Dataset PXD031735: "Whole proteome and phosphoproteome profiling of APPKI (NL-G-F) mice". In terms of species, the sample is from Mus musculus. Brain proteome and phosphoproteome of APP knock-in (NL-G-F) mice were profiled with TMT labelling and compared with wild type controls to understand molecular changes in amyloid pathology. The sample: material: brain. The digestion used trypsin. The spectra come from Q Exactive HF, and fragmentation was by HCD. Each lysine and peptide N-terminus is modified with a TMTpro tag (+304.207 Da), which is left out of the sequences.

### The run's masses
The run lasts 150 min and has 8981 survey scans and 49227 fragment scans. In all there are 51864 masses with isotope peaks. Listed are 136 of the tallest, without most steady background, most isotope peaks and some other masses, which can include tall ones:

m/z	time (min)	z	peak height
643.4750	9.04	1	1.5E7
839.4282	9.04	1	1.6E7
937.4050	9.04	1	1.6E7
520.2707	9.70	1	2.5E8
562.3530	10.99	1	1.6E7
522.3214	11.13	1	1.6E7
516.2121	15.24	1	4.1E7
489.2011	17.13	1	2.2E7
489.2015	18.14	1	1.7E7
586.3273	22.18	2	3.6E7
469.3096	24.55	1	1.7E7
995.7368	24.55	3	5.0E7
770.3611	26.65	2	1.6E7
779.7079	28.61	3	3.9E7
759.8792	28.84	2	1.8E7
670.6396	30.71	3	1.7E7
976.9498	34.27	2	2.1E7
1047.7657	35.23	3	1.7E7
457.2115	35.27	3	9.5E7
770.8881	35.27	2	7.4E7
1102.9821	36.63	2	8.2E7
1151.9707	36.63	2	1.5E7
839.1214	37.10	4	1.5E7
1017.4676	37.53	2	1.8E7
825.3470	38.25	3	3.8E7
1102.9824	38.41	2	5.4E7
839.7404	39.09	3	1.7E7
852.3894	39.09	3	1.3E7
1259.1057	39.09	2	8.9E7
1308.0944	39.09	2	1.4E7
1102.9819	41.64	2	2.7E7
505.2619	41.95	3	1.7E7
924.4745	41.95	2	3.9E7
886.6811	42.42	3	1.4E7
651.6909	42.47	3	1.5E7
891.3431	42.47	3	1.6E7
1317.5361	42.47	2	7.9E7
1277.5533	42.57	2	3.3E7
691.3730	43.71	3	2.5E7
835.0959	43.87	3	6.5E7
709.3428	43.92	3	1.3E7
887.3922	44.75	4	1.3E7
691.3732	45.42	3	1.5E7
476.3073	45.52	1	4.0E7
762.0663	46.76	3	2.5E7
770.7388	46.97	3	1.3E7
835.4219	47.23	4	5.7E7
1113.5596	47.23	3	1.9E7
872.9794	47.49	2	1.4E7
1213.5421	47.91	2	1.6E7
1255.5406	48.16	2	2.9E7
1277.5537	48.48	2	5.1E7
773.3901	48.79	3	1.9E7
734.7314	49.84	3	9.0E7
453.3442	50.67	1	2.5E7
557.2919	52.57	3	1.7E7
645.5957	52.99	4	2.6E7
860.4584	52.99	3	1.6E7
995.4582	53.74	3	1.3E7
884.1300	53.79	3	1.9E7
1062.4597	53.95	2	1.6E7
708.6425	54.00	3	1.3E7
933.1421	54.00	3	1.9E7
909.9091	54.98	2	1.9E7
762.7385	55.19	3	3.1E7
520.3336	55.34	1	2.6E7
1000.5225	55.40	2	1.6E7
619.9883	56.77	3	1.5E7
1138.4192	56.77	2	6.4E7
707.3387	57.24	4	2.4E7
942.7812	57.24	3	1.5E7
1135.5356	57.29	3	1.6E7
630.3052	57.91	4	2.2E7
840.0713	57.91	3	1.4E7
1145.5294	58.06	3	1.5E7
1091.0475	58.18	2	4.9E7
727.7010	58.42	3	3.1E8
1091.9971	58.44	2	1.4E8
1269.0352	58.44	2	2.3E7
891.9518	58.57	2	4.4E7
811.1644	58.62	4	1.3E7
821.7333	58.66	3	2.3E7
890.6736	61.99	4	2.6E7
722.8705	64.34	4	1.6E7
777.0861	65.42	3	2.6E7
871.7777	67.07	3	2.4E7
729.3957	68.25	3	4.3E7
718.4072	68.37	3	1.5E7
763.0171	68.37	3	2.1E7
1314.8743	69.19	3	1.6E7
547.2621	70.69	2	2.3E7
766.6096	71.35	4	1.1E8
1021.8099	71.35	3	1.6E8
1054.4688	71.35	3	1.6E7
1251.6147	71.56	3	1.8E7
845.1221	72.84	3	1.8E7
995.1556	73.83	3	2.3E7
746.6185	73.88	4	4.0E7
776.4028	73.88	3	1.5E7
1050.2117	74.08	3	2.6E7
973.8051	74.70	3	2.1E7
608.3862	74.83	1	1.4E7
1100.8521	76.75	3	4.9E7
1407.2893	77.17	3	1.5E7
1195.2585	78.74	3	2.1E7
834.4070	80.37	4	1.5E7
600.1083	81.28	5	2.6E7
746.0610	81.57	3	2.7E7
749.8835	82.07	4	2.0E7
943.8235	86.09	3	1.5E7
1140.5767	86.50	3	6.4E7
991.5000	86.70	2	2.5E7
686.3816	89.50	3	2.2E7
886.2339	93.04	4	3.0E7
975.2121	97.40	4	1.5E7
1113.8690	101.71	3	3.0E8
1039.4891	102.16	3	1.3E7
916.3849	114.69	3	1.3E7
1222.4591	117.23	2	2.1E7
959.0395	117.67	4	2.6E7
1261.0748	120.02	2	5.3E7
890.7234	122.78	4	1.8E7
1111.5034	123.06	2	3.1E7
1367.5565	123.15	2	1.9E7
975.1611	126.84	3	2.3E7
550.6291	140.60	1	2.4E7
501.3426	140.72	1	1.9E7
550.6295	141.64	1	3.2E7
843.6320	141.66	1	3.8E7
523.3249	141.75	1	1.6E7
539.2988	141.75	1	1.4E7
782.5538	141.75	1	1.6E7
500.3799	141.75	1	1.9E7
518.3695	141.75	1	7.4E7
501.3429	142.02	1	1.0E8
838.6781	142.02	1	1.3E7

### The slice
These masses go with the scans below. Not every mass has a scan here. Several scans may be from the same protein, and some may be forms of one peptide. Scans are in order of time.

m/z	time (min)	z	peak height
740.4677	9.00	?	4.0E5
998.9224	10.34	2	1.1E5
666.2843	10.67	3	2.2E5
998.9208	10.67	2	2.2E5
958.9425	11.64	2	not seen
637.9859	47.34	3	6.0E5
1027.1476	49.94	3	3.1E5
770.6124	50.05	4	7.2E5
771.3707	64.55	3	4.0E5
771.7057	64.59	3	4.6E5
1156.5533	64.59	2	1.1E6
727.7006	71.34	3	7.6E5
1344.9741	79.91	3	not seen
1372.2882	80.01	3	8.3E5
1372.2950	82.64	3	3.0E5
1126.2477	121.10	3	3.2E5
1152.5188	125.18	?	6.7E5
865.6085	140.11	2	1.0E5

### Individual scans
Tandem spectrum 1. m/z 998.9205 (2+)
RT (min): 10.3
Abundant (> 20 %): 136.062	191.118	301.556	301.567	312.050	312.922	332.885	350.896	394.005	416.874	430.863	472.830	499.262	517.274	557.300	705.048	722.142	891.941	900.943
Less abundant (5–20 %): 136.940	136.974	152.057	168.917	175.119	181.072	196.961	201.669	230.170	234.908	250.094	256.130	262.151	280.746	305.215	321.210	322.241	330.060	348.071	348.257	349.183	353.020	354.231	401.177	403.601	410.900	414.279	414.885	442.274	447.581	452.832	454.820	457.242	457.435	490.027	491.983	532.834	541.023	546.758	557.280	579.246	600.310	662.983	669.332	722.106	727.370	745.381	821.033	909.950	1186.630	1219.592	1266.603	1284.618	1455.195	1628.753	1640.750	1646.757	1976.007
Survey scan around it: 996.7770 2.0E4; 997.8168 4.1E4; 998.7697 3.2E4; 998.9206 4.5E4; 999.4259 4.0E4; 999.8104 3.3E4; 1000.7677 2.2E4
Peptide: HDTSAS[+79.9663]TQST[+79.9663]PASSR (confidence 0.30) / HDTSAST[+79.9663]QST[+79.9663]PASSR (confidence 0.30) / HDTSASTQS[+79.9663]T[+79.9663]PASSR (confidence 0.25)
Same sequence; the site is what is uncertain.
Source protein: Spectrin beta chain, non-erythrocytic 1 (Sptbn1, Q62261)
Assignments (top candidate): {"175.12": "y(1)", "262.15": "y(2)", "305.22": "cleaved tag", "349.18": "y(3)", "414.28": "a(1)", "442.27": "b(1)", "499.26": "y(5)-H2O", "517.27": "y(5)", "557.30": "b(2)", "600.31": "y(6)-H3PO4", "727.37": "b(4)-H2O", "745.38": "b(4)"}

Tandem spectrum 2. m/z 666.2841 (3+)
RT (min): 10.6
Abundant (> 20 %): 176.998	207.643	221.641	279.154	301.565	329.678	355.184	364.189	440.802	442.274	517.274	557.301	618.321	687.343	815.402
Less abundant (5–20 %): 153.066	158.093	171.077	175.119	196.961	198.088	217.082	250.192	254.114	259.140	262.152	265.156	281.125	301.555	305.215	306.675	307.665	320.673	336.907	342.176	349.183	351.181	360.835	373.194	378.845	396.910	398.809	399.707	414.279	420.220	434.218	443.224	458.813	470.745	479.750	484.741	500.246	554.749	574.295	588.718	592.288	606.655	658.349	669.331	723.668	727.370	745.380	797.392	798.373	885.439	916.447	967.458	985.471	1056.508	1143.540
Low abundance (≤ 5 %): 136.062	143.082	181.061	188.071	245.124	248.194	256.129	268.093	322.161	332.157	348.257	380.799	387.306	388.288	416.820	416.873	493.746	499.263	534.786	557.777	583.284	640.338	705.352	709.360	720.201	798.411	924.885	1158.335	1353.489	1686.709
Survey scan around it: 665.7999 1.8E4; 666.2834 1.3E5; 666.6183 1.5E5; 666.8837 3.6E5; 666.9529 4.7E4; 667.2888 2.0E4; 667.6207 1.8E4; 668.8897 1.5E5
Peptide: HDTSAS[+79.9663]TQS[+79.9663]TPASSR (confidence 0.50) / HDTS[+79.9663]ASTQS[+79.9663]TPASSR (confidence 0.40)
Same sequence; the site is what is uncertain.
Source protein: Spectrin beta chain, non-erythrocytic 1 (Sptbn1, Q62261)
Assignments (top candidate): {"158.09": "y(1)-NH3", "175.12": "y(1)", "217.08": "int(DT)", "221.64": "b(1)²⁺", "245.12": "y(2)-NH3", "256.13": "int(PAS)", "259.14": "y(5)²⁺", "262.15": "y(2)", "279.15": "b(2)²⁺", "305.22": "cleaved tag", "320.67": "b(3)-H2O²⁺", "329.68": "b(3)²⁺", "332.16": "y(3)-NH3", "349.18": "y(3)", "364.19": "b(4)-H2O²⁺", "373.19": "b(4)²⁺", "399.71": "b(5)-H2O²⁺", "414.28": "a(1)", "420.22": "y(4)", "442.27": "b(1)", "443.22": "b(6)-H3PO4²⁺", "493.75": "b(7)-H3PO4²⁺", "499.26": "y(5)-H2O", "500.25": "y(5)-NH3", "517.27": "y(5)", "557.30": "b(2)", "557.78": "b(8)-H3PO4²⁺", "618.32": "y(6)", "640.34": "b(3)-H2O", "658.35": "b(3)", "687.34": "y(7)-H3PO4", "727.37": "b(4)-H2O", "745.38": "b(4)", "798.41": "b(5)-H2O", "815.40": "y(8)-H3PO4", "885.44": "b(6)-H3PO4", "916.45": "y(9)-H3PO4"}

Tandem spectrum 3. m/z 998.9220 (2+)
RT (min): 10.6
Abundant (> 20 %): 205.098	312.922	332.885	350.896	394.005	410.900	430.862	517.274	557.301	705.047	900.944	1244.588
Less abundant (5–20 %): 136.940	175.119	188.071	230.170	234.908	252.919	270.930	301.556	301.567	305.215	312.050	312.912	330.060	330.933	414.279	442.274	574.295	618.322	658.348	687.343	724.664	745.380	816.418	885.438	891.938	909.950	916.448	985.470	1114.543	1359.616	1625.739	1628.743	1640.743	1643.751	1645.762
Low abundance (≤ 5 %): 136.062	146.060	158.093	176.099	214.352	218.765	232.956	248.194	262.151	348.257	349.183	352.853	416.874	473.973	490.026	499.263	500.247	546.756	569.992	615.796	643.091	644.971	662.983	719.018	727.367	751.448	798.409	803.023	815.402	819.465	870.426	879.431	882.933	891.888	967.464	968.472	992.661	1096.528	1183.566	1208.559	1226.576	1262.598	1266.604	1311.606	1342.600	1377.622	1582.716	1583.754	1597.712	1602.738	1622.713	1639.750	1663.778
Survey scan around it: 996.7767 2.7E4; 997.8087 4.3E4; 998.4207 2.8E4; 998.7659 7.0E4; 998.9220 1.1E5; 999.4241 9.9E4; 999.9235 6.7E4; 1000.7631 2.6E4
Peptide: HDTSAS[+79.9663]TQS[+79.9663]TPASSR (confidence 0.85) / HDTSAS[+79.9663]TQST[+79.9663]PASSR (confidence 0.10)
Same sequence; the site is what is uncertain.
Source protein: Spectrin beta chain, non-erythrocytic 1 (Sptbn1, Q62261)
Assignments (top candidate): {"158.09": "y(1)-NH3", "175.12": "y(1)", "262.15": "y(2)", "305.22": "cleaved tag", "349.18": "y(3)", "414.28": "a(1)", "442.27": "b(1)", "499.26": "y(5)-H2O", "500.25": "y(5)-NH3", "517.27": "y(5)", "557.30": "b(2)", "618.32": "y(6)", "658.35": "b(3)", "687.34": "y(7)-H3PO4", "727.37": "b(4)-H2O", "745.38": "b(4)", "798.41": "b(5)-H2O", "815.40": "y(8)-H3PO4", "816.42": "b(5)", "885.44": "b(6)-H3PO4", "916.45": "y(9)-H3PO4", "1114.54": "b(8)-H3PO4"}

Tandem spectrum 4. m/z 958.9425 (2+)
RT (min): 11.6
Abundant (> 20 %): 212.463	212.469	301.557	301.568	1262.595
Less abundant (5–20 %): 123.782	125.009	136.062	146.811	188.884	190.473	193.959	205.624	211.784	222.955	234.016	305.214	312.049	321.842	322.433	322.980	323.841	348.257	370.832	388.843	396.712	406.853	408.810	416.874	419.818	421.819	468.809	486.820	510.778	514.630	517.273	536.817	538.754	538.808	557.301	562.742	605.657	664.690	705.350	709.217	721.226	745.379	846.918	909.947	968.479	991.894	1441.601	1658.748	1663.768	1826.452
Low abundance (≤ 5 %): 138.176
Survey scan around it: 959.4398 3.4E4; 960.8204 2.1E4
Peptide: HDTSAS[+79.9663]TQSTPASSR (confidence 0.45) / HDTSAST[+79.9663]QSTPASSR (confidence 0.25) / HDTSASTQST[+79.9663]PASSR (confidence 0.05) / HDTS[+79.9663]ASTQSTPASSR (confidence 0.05)
Same sequence; the site is what is uncertain.
Source protein: Spectrin beta chain, non-erythrocytic 1 (Sptbn1, Q62261)
Assignments (top candidate): {"305.21": "cleaved tag", "517.27": "y(5)", "557.30": "b(2)", "705.35": "y(7)", "745.38": "b(4)", "909.95": "parent-H3PO4²⁺", "1262.60": "y(13)-H3PO4"}

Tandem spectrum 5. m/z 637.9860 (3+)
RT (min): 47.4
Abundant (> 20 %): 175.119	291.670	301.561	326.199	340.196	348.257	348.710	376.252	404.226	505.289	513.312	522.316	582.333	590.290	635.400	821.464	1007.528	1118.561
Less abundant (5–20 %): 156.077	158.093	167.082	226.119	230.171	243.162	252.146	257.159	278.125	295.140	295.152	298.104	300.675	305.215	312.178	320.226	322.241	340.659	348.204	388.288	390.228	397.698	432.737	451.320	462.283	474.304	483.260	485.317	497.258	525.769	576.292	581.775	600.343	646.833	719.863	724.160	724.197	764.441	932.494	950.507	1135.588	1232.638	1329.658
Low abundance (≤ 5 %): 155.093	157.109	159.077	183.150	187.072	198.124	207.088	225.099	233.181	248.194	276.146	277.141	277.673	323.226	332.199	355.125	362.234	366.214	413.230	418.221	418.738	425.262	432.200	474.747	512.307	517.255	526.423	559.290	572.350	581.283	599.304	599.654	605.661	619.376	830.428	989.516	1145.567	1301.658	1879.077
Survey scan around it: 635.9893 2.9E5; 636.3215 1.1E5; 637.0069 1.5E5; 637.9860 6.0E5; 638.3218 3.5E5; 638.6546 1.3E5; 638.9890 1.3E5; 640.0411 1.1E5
Peptide: AHS[+79.9663]PQGEGEIPLHR (confidence 0.99)
Source protein: SH3 and multiple ankyrin repeat domains protein 3 (Shank3, Q4ACU6)
Assignments: {"157.11": "y(1)-H2O", "158.09": "y(1)-NH3", "159.08": "int(GE-CO)", "175.12": "y(1)", "187.07": "int(GE)", "198.12": "int(PQ-CO)", "226.12": "int(PQ)", "257.16": "b(2)²⁺", "291.67": "b(3)-H3PO4²⁺", "295.15": "y(2)-NH3", "305.22": "cleaved tag", "312.18": "y(2)", "340.20": "b(4)-H3PO4²⁺", "340.66": "b(3)²⁺", "348.20": "int(PLH)", "348.26": "a(1)", "376.25": "b(1)", "404.23": "b(5)-H3PO4²⁺", "425.26": "y(3)", "432.74": "b(6)-H3PO4²⁺", "485.32": "a(2)", "497.26": "b(7)-H3PO4²⁺", "505.29": "y(4)-NH3", "513.31": "b(2)", "522.32": "y(4)", "525.77": "b(8)-H3PO4²⁺", "559.29": "y(10)-H2O²⁺", "582.33": "b(3)-H3PO4", "590.29": "b(9)-H3PO4²⁺", "635.40": "y(5)", "646.83": "b(10)-H3PO4²⁺", "719.86": "y(13)-H3PO4²⁺", "764.44": "y(6)", "821.46": "y(7)", "932.49": "y(8)-H2O", "950.51": "y(8)", "989.52": "y(9)-H2O", "1007.53": "y(9)", "1118.56": "y(10)-NH3", "1135.59": "y(10)", "1232.64": "y(11)", "1301.66": "y(12)-H3PO4"}

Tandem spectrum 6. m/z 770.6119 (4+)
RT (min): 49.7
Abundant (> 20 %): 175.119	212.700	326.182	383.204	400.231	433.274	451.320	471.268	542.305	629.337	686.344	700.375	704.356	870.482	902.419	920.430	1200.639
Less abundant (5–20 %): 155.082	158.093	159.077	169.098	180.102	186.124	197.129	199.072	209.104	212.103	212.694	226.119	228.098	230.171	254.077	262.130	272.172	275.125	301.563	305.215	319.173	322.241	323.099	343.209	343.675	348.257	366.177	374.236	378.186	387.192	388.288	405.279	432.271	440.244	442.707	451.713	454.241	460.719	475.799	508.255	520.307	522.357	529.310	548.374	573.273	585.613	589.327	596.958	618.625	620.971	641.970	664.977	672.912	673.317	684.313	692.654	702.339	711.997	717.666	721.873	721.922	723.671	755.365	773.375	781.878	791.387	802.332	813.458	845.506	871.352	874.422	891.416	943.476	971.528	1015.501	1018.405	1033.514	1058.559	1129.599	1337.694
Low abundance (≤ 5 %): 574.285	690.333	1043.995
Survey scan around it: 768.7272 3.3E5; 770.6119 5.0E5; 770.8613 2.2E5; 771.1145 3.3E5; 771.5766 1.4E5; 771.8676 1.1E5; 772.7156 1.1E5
Peptide: QSS[+79.9663]DSELM[+15.9949]AQQHHAASTGLASAAGPAR (confidence 0.90) / QS[+79.9663]SDSELM[+15.9949]AQQHHAASTGLASAAGPAR (confidence 0.10)
Same sequence; the site is what is uncertain.
Source protein: SH3 and multiple ankyrin repeat domains protein 3 (Shank3, Q4ACU6)
Assignments (top candidate): {"155.08": "int(GP)", "158.09": "y(1)-NH3", "159.08": "int(AS)", "169.10": "int(PA)", "175.12": "y(1)", "209.10": "int(HA)", "226.12": "int(AGP)", "275.13": "int(HH)", "305.22": "cleaved tag", "326.18": "y(3)-NH3", "343.21": "y(3)", "383.20": "y(4)-NH3", "400.23": "y(4)", "405.28": "a(1)", "433.27": "b(1)", "454.24": "y(5)-NH3", "471.27": "y(5)", "520.31": "b(2)", "542.31": "y(6)", "589.33": "b(3)-H3PO4", "629.34": "y(7)", "700.38": "y(8)", "704.36": "b(4)-H3PO4", "791.39": "b(5)-H3PO4", "802.33": "b(4)", "813.46": "y(9)", "870.48": "y(10)", "871.35": "b(5)-H2O", "891.42": "b(13)-H3PO4²⁺", "920.43": "b(6)-H3PO4", "971.53": "y(11)", "1018.41": "b(6)", "1033.51": "b(7)-H3PO4", "1058.56": "y(12)", "1129.60": "y(13)", "1200.64": "y(14)", "1337.69": "y(15)"}

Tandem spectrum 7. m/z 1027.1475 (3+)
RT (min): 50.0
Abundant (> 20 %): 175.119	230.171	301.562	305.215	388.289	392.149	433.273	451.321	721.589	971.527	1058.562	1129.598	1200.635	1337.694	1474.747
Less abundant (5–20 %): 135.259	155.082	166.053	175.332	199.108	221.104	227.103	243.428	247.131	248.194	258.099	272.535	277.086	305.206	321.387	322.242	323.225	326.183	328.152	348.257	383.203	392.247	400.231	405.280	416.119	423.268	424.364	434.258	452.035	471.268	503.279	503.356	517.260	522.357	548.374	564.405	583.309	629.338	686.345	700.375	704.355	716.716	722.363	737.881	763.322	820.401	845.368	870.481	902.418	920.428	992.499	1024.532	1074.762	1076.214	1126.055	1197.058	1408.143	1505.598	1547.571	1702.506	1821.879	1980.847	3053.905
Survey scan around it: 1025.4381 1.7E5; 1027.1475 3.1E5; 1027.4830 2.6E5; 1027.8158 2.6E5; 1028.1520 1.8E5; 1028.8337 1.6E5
Same neutral mass as scan 6, in a different charge state and at about the same time. A modification may sit on another residue here, which would move the fragments between the two sites. The peaks in common include scan 6's y(7), y(8), y(10), y(11), y(12), y(13), y(14) and y(15).
Peptide: QSSDS[+79.9663]ELM[+15.9949]AQQHHAASTGLASAAGPAR (confidence 0.85) / QSS[+79.9663]DSELM[+15.9949]AQQHHAASTGLASAAGPAR (confidence 0.15)
Same sequence; the site is what is uncertain.
Source protein: SH3 and multiple ankyrin repeat domains protein 3 (Shank3, Q4ACU6)
Assignments (top candidate): {"155.08": "int(GP)", "175.12": "y(1)", "305.22": "cleaved tag", "326.18": "y(3)-NH3", "383.20": "y(4)-NH3", "400.23": "y(4)", "405.28": "a(1)", "433.27": "b(1)", "471.27": "y(5)", "503.28": "b(2)-NH3", "629.34": "y(7)", "700.38": "y(8)", "704.36": "b(4)-H2O", "722.36": "b(4)", "737.88": "y(16)²⁺", "870.48": "y(10)", "920.43": "b(6)-H3PO4", "971.53": "y(11)", "1058.56": "y(12)", "1129.60": "y(13)", "1200.64": "y(14)", "1337.69": "y(15)", "1474.75": "y(16)"}

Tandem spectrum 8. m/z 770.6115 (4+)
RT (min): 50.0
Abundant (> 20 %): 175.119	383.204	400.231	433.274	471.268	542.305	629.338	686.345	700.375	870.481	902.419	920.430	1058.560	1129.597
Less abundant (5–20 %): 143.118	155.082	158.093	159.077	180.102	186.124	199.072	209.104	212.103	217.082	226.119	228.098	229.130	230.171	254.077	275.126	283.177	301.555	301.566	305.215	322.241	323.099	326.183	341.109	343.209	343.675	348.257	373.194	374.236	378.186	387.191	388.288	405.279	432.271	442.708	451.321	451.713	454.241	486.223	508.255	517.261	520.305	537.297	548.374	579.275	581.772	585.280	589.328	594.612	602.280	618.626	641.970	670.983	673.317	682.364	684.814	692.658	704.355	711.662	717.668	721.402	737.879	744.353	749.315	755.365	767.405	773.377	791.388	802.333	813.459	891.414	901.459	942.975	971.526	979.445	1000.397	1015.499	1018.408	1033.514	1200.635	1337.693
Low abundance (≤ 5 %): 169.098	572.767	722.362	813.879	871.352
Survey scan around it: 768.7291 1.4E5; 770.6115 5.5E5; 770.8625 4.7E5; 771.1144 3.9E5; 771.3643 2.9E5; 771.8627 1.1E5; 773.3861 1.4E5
The same precursor as scan 6 and at about the same time. Shared peaks include scan 6's y(8), y(9), y(10), y(11), y(12), y(13), y(14) and y(15).
Peptide: QSS[+79.9663]DSELM[+15.9949]AQQHHAASTGLASAAGPAR (confidence 0.85) / QS[+79.9663]SDSELM[+15.9949]AQQHHAASTGLASAAGPAR (confidence 0.05) / QSSDS[+79.9663]ELM[+15.9949]AQQHHAASTGLASAAGPAR (confidence 0.05)
Same sequence; the site is what is uncertain.
Source protein: SH3 and multiple ankyrin repeat domains protein 3 (Shank3, Q4ACU6)
Assignments (top candidate): {"155.08": "int(GP)", "158.09": "y(1)-NH3", "159.08": "int(AS)", "169.10": "int(PA)", "175.12": "y(1)", "199.07": "int(SE-H2O)", "209.10": "int(HA)", "217.08": "int(SE)", "226.12": "int(AGP)", "229.13": "y(2)-NH3", "275.13": "int(HH)", "305.22": "cleaved tag", "326.18": "y(3)-NH3", "343.21": "y(3)", "383.20": "y(4)-NH3", "400.23": "y(4)", "405.28": "a(1)", "433.27": "b(1)", "454.24": "y(5)-NH3", "471.27": "y(5)", "520.31": "b(2)", "542.31": "y(6)", "589.33": "b(3)-H3PO4", "629.34": "y(7)", "682.36": "y(8)-H2O", "700.38": "y(8)", "704.36": "b(4)-H3PO4", "737.88": "y(16)²⁺", "791.39": "b(5)-H3PO4", "802.33": "b(4)", "813.46": "y(9)", "870.48": "y(10)", "871.35": "b(5)-H2O", "891.41": "b(13)-H3PO4²⁺", "901.46": "y(19)²⁺", "920.43": "b(6)-H3PO4", "971.53": "y(11)", "1000.40": "b(6)-H2O", "1018.41": "b(6)", "1033.51": "b(7)-H3PO4", "1058.56": "y(12)", "1129.60": "y(13)", "1200.64": "y(14)", "1337.69": "y(15)"}

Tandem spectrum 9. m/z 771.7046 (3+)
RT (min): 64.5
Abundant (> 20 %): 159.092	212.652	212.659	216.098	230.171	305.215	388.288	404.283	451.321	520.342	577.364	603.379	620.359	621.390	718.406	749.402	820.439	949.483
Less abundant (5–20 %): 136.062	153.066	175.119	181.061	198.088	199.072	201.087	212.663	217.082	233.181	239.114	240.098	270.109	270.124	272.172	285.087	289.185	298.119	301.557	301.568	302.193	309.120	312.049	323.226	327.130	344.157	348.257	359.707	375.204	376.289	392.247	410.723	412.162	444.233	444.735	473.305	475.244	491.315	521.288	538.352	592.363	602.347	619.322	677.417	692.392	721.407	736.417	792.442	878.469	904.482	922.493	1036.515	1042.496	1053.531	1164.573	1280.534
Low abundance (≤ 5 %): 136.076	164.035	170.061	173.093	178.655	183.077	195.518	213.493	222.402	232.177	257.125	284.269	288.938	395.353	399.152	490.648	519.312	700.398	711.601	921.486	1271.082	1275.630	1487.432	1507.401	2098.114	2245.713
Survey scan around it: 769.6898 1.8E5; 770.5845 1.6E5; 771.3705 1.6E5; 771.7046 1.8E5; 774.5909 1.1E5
Peptide: VSEEAESQQWDTS[+79.9663]K selected as M+1 (confidence 0.65) / VSEEAESQQWDT[+79.9663]SK selected as M+1 (confidence 0.35)
Same sequence; the site is what is uncertain.
Source protein: Spectrin beta chain, non-erythrocytic 1 (Sptbn1, Q62261)
Assignments (top candidate): {"159.09": "W immonium", "173.09": "int(EA-CO)", "183.08": "int(EA-H2O)", "198.09": "int(SQ-H2O)", "199.07": "int(SE-H2O)", "201.09": "int(EA)", "216.10": "int(SQ)", "217.08": "int(SE)", "257.13": "int(QQ)", "305.22": "cleaved tag", "344.16": "int(SQQ)", "376.29": "a(1)", "404.28": "b(1)", "451.32": "y(1)", "473.31": "b(2)-H2O", "491.32": "b(2)", "520.34": "y(2)-H3PO4", "592.36": "a(3)", "602.35": "b(3)-H2O", "620.36": "b(3)", "621.39": "y(3)-H3PO4", "721.41": "a(4)", "736.42": "y(4)-H3PO4", "749.40": "b(4)", "792.44": "a(5)", "820.44": "b(5)", "921.49": "a(6)", "922.49": "y(5)-H3PO4", "949.48": "b(6)", "1036.52": "b(7)", "1164.57": "b(8)"}

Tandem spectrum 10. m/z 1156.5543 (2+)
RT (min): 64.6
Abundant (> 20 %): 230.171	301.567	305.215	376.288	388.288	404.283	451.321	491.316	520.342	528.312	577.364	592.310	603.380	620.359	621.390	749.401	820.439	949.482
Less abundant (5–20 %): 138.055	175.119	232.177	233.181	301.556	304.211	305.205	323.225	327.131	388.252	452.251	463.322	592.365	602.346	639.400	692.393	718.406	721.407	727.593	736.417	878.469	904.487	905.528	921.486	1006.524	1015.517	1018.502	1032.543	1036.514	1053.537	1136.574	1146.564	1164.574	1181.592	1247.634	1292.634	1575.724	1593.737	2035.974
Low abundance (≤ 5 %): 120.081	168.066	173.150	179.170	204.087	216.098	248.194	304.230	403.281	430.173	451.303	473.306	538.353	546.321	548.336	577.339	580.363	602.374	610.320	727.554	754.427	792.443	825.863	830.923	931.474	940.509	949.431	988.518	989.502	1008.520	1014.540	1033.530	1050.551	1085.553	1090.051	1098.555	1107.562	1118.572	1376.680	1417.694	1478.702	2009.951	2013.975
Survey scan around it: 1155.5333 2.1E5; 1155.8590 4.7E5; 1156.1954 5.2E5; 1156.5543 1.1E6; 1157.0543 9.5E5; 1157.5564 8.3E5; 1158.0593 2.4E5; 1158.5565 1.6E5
Peptide: VSEEAESQQWDTS[+79.9663]K (confidence 0.85) / VSEEAESQQWDT[+79.9663]SK (confidence 0.15)
Same sequence; the site is what is uncertain.
Source protein: Spectrin beta chain, non-erythrocytic 1 (Sptbn1, Q62261)
Assignments (top candidate): {"216.10": "int(SQ)", "305.22": "cleaved tag", "376.29": "a(1)", "404.28": "b(1)", "430.17": "int(QWD)", "451.32": "y(1)", "463.32": "a(2)", "473.31": "b(2)-H2O", "491.32": "b(2)", "520.34": "y(2)-H3PO4", "592.37": "a(3)", "602.35": "b(3)-H2O", "620.36": "b(3)", "621.39": "y(3)-H3PO4", "721.41": "a(4)", "736.42": "y(4)-H3PO4", "749.40": "b(4)", "792.44": "a(5)", "820.44": "b(5)", "921.49": "a(6)", "931.47": "b(6)-H2O", "949.48": "b(6)", "1008.52": "a(7)", "1018.50": "b(7)-H2O", "1036.51": "b(7)", "1050.55": "y(6)-H3PO4", "1107.56": "parent-H3PO4²⁺", "1136.57": "a(8)", "1146.56": "b(8)-H2O", "1164.57": "b(8)", "1292.63": "b(9)", "1478.70": "b(10)", "1575.72": "b(11)-H2O", "1593.74": "b(11)"}

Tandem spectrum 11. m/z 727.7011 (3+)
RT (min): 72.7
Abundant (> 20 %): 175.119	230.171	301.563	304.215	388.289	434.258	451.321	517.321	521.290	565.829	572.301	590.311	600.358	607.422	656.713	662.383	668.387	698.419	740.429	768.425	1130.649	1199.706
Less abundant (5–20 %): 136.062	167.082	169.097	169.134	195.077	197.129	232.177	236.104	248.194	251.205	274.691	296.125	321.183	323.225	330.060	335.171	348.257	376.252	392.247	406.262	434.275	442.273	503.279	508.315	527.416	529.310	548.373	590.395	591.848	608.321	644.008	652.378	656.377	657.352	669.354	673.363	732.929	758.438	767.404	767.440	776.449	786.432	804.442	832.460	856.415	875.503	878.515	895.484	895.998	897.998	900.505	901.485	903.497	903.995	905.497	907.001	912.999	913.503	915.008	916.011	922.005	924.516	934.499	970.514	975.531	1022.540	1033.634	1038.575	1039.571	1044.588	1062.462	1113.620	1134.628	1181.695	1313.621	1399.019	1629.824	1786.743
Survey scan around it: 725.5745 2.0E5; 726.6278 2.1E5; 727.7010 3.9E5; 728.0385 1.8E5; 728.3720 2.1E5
Peptide: ESS[+79.9663]PVPS[+79.9663]PTLDRK (confidence 0.98)
Source protein: Spectrin beta chain, non-erythrocytic 1 (Sptbn1, Q62261)
Assignments: {"304.22": "y(2)²⁺", "406.26": "a(1)", "434.26": "b(1)", "451.32": "y(1)", "503.28": "b(2)-H2O", "508.32": "y(6)-H2O²⁺", "517.32": "y(6)²⁺", "521.29": "b(2)", "590.31": "b(3)-H3PO4", "590.40": "y(2)-NH3", "600.36": "y(8)-H3PO4²⁺", "607.42": "y(2)", "698.42": "y(10)-H3PO4²⁺", "786.43": "b(5)-H3PO4", "1033.63": "y(6)", "1199.71": "y(8)-H3PO4"}

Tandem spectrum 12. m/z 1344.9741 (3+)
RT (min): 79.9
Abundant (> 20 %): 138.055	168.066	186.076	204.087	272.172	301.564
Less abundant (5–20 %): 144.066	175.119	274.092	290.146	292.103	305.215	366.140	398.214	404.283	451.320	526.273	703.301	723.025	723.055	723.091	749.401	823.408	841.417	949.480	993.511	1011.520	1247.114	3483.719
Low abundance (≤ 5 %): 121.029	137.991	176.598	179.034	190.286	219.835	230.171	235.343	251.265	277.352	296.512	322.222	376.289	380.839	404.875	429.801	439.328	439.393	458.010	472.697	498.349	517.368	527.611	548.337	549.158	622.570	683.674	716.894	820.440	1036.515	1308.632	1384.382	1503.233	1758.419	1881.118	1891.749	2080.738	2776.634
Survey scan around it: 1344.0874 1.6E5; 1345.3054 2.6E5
Relative to scan 10, the neutral mass is about 1720.81 Da heavier. Recurring here: scan 10's b(1), b(4), b(5), b(6) and b(7).
Peptide: VSEEAESQQWDTSKGDQVSQNGLPAEQGS[+79.9663]PR (confidence 0.90)
Source protein: Spectrin beta chain, non-erythrocytic 1 (Sptbn1, Q62261)
Assignments: {"175.12": "y(1)", "272.17": "y(2)", "305.22": "cleaved tag", "376.29": "a(1)", "398.21": "y(4)-H3PO4", "404.28": "b(1)", "526.27": "y(5)-H3PO4", "749.40": "b(4)", "820.44": "b(5)", "823.41": "y(8)-H3PO4", "949.48": "b(6)", "993.51": "y(10)-H3PO4", "1036.52": "b(7)"}

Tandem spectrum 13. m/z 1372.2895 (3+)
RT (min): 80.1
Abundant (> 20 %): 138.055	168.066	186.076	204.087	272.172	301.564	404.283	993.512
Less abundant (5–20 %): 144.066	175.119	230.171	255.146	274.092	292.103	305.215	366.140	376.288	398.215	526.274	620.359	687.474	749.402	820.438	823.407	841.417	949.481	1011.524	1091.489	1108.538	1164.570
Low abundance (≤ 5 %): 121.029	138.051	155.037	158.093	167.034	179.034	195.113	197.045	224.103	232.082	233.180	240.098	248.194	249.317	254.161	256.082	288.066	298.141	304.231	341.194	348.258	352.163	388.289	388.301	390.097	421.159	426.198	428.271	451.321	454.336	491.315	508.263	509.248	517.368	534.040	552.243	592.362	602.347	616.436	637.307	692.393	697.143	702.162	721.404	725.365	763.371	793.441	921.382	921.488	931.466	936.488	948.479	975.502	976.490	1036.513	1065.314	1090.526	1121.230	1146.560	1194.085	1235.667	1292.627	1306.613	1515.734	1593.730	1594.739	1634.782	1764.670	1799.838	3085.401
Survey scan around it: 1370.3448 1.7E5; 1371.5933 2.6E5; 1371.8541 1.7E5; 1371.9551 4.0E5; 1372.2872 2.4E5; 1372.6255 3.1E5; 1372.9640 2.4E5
Peptide: VSEEAESQQWDTSKGDQVS[+79.9663]QNGLPAEQGS[+79.9663]PR selected as M+2 (confidence 0.55) / VSEEAESQQWDTS[+79.9663]KGDQVSQNGLPAEQGS[+79.9663]PR selected as M+2 (confidence 0.15) / VSEEAESQQWDT[+79.9663]SKGDQVSQNGLPAEQGS[+79.9663]PR selected as M+2 (confidence 0.15)
Same sequence; the site is what is uncertain.
Source protein: Spectrin beta chain, non-erythrocytic 1 (Sptbn1, Q62261)
Assignments (top candidate): {"158.09": "y(1)-NH3", "175.12": "y(1)", "254.16": "y(2)-H2O", "255.15": "y(2)-NH3", "272.17": "y(2)", "298.14": "int(PAE)", "305.22": "cleaved tag", "341.19": "y(3)-H3PO4", "376.29": "a(1)", "398.22": "y(4)-H3PO4", "404.28": "b(1)", "421.16": "y(3)-H2O", "426.20": "int(PAEQ)", "491.32": "b(2)", "526.27": "y(5)-H3PO4", "592.36": "a(3)", "602.35": "b(3)-H2O", "620.36": "b(3)", "692.39": "int(SKGD)", "721.40": "a(4)", "749.40": "b(4)", "820.44": "b(5)", "823.41": "y(8)-H3PO4", "921.38": "y(8)", "921.49": "a(6)", "931.47": "b(6)-H2O", "936.49": "y(9)-H3PO4", "949.48": "b(6)", "993.51": "y(10)-H3PO4", "1036.51": "b(7)", "1091.49": "y(10)", "1146.56": "b(8)-H2O", "1164.57": "b(8)", "1292.63": "b(9)", "1593.73": "b(11)", "1594.74": "b(11) M+1"}

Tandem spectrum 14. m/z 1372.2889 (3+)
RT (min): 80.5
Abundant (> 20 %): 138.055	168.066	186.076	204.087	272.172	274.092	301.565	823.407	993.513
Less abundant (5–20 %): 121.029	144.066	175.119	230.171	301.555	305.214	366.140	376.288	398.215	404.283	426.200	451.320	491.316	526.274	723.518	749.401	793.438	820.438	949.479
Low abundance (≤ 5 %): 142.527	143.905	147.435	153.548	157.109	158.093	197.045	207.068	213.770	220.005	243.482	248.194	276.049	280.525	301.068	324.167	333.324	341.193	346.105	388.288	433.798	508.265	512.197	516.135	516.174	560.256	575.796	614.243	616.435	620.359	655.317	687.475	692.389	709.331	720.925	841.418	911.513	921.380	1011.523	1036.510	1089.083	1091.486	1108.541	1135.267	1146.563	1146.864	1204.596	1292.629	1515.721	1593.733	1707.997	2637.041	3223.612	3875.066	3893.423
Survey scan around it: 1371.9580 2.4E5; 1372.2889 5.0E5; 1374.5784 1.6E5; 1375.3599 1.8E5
Peptide: VSEEAESQQWDTSKGDQVS[+79.9663]QNGLPAEQGS[+79.9663]PR selected as M+2 (confidence 0.45) / VSEEAESQQWDTS[+79.9663]KGDQVSQNGLPAEQGS[+79.9663]PR selected as M+2 (confidence 0.25) / VSEEAESQQWDT[+79.9663]SKGDQVSQNGLPAEQGS[+79.9663]PR selected as M+2 (confidence 0.20)
Same sequence; the site is what is uncertain.
Source protein: Spectrin beta chain, non-erythrocytic 1 (Sptbn1, Q62261)
Assignments (top candidate): {"157.11": "y(1)-H2O", "158.09": "y(1)-NH3", "175.12": "y(1)", "272.17": "y(2)", "305.21": "cleaved tag", "341.19": "y(3)-H3PO4", "376.29": "a(1)", "398.22": "y(4)-H3PO4", "404.28": "b(1)", "426.20": "int(PAEQ)", "491.32": "b(2)", "526.27": "y(5)-H3PO4", "620.36": "b(3)", "655.32": "y(6)-H3PO4", "692.39": "int(SKGD)", "749.40": "b(4)", "820.44": "b(5)", "823.41": "y(8)-H3PO4", "921.38": "y(8)", "949.48": "b(6)", "993.51": "y(10)-H3PO4", "1036.51": "b(7)", "1091.49": "y(10)", "1146.56": "b(8)-H2O", "1292.63": "b(9)", "1593.73": "b(11)"}

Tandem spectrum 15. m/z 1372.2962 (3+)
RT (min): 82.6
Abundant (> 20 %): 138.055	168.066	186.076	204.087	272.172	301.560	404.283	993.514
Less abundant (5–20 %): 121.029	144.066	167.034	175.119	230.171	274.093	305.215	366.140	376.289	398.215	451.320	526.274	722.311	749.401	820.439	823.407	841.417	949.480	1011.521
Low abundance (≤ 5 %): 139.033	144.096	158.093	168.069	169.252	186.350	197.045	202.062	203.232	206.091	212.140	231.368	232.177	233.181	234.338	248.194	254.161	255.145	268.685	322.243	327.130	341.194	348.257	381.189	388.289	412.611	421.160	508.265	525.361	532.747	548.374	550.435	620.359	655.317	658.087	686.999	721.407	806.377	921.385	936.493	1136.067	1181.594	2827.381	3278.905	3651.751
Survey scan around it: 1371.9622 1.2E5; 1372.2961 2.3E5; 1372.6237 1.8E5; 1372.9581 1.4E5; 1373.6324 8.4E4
Peptide: VSEEAESQQWDTSKGDQVS[+79.9663]QN[+0.9840]GLPAEQGS[+79.9663]PR selected as M+1 (confidence 0.70) / VSEEAESQQWDTSKGDQVS[+79.9663]QNGLPAEQGS[+79.9663]PR selected as M+2 (confidence 0.10)
A deamidated peptide is hard to tell from a heavier isotope of the unmodified one.
Source protein: Spectrin beta chain, non-erythrocytic 1 (Sptbn1, Q62261), if the peptide is right
Assignments (top candidate): {"158.09": "y(1)-NH3", "175.12": "y(1)", "254.16": "y(2)-H2O", "255.15": "y(2)-NH3", "272.17": "y(2)", "305.22": "cleaved tag", "341.19": "y(3)-H3PO4", "376.29": "a(1)", "398.22": "y(4)-H3PO4", "404.28": "b(1)", "421.16": "y(3)-H2O", "526.27": "y(5)-H3PO4", "620.36": "b(3)", "655.32": "y(6)-H3PO4", "721.41": "a(4)", "749.40": "b(4)", "820.44": "b(5)", "823.41": "y(8)-H3PO4", "921.39": "y(8)", "936.49": "y(9)-H3PO4", "949.48": "b(6)", "993.51": "y(10)-H3PO4", "1136.07": "b(15)²⁺"}

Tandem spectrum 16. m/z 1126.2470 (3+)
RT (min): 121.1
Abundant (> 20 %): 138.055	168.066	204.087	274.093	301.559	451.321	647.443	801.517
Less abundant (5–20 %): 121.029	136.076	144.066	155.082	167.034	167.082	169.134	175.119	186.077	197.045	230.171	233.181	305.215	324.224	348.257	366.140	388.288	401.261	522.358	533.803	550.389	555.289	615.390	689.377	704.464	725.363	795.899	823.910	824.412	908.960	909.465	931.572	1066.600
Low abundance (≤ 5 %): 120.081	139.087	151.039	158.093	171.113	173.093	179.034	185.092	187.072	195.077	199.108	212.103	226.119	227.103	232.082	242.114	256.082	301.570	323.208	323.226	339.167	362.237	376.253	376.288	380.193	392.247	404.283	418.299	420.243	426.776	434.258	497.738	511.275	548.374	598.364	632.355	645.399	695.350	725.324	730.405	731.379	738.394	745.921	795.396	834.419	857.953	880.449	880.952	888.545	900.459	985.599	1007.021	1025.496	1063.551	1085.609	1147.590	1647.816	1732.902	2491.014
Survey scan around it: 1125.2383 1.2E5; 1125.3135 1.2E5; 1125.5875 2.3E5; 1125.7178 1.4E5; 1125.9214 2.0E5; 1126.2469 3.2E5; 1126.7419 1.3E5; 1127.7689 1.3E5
Peptide: GPRPGS[+79.9663]LDYSSGEGLGLTFGGPSPGPVK selected as M+2 (confidence 0.90)
Source protein: SH3 and multiple ankyrin repeat domains protein 3 (Shank3, Q4ACU6)
Assignments: {"120.08": "F immonium", "136.08": "Y immonium", "212.10": "int(GGP)", "242.11": "int(GPS)", "305.22": "cleaved tag", "324.22": "y(3)²⁺", "339.17": "int(GPSP)", "362.24": "b(1)", "401.26": "y(5)²⁺", "451.32": "y(1)", "533.80": "b(8)-H3PO4²⁺", "550.39": "y(2)", "598.36": "b(3)-NH3", "615.39": "b(3)", "647.44": "y(3)", "704.46": "y(4)", "795.40": "b(13)-H3PO4²⁺", "795.90": "b(13)-H3PO4²⁺ M+1", "801.52": "y(5)", "823.91": "b(14)-H3PO4²⁺", "824.41": "b(14)-H3PO4²⁺ M+1", "880.45": "b(15)-H3PO4²⁺", "880.95": "b(15)-H3PO4²⁺ M+1", "888.55": "y(6)", "908.96": "b(16)-H3PO4²⁺", "909.47": "b(16)-H3PO4²⁺ M+1", "985.60": "y(7)", "1066.60": "b(8)-H3PO4"}

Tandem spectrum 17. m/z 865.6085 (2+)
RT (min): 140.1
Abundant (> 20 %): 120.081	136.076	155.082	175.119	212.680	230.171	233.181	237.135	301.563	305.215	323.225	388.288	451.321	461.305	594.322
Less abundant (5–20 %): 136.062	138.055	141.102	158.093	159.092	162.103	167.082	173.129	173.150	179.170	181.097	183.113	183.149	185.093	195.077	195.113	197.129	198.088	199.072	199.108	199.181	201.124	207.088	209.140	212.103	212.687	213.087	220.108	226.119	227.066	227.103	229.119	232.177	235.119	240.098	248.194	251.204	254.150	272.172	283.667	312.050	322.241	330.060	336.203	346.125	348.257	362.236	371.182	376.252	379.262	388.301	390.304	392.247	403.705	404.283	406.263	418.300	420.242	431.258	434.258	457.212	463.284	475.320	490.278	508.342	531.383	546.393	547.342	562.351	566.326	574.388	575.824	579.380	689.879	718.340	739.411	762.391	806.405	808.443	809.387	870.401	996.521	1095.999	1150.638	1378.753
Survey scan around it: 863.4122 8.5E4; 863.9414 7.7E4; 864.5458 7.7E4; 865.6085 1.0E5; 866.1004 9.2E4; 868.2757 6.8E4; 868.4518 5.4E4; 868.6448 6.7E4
Peptide: unknown

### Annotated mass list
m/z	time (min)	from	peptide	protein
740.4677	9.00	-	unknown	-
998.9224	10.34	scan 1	HDTSAS[+79.9663]TQST[+79.9663]PASSR (site uncertain)	Sptbn1
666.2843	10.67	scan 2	HDTSAS[+79.9663]TQS[+79.9663]TPASSR (site uncertain)	Sptbn1
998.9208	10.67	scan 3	HDTSAS[+79.9663]TQS[+79.9663]TPASSR (site uncertain)	Sptbn1
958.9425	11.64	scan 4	HDTSAS[+79.9663]TQSTPASSR (site uncertain)	Sptbn1
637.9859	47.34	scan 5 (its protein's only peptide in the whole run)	AHS[+79.9663]PQGEGEIPLHR	Shank3 (rests on one peptide)
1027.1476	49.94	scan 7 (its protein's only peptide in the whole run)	QSSDS[+79.9663]ELM[+15.9949]AQQHHAASTGLASAAGPAR (site uncertain)	Shank3 (rests on one peptide)
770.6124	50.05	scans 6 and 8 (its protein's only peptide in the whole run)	QSS[+79.9663]DSELM[+15.9949]AQQHHAASTGLASAAGPAR (site uncertain)	Shank3 (rests on one peptide)
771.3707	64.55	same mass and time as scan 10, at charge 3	VSEEAESQQWDTS[+79.9663]K (site uncertain)	Sptbn1
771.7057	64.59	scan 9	VSEEAESQQWDTS[+79.9663]K selected as M+1 (site uncertain)	Sptbn1
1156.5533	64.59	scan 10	VSEEAESQQWDTS[+79.9663]K (site uncertain)	Sptbn1
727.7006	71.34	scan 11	ESS[+79.9663]PVPS[+79.9663]PTLDRK	Sptbn1
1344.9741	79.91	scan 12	VSEEAESQQWDTSKGDQVSQNGLPAEQGS[+79.9663]PR	Sptbn1
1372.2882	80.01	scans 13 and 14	VSEEAESQQWDTSKGDQVS[+79.9663]QNGLPAEQGS[+79.9663]PR selected as M+2 (site uncertain)	Sptbn1
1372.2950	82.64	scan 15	VSEEAESQQWDTSKGDQVS[+79.9663]QN[+0.9840]GLPAEQGS[+79.9663]PR selected as M+1 (uncertain)	Sptbn1, if the peptide is right
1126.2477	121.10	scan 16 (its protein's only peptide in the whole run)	GPRPGS[+79.9663]LDYSSGEGLGLTFGGPSPGPVK selected as M+2	Shank3 (rests on one peptide)
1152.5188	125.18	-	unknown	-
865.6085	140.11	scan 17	unknown	-

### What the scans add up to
- Scans 1, 2, 3, 4, 9, 10, 11, 12, 13 and 14: 4 peptides of Spectrin beta chain, non-erythrocytic 1 (Sptbn1, Q62261). These scans cover residues 2109-2139, 2162-2174 and 2310-2324 of its 2363 residues. Scan 15 may belong here too.
- Scans 5, 6, 7, 8 and 16: 3 peptides of SH3 and multiple ankyrin repeat domains protein 3 (Shank3, Q4ACU6). These scans cover residues 480-493, 990-1017 and 1436-1462 of its 1730 residues.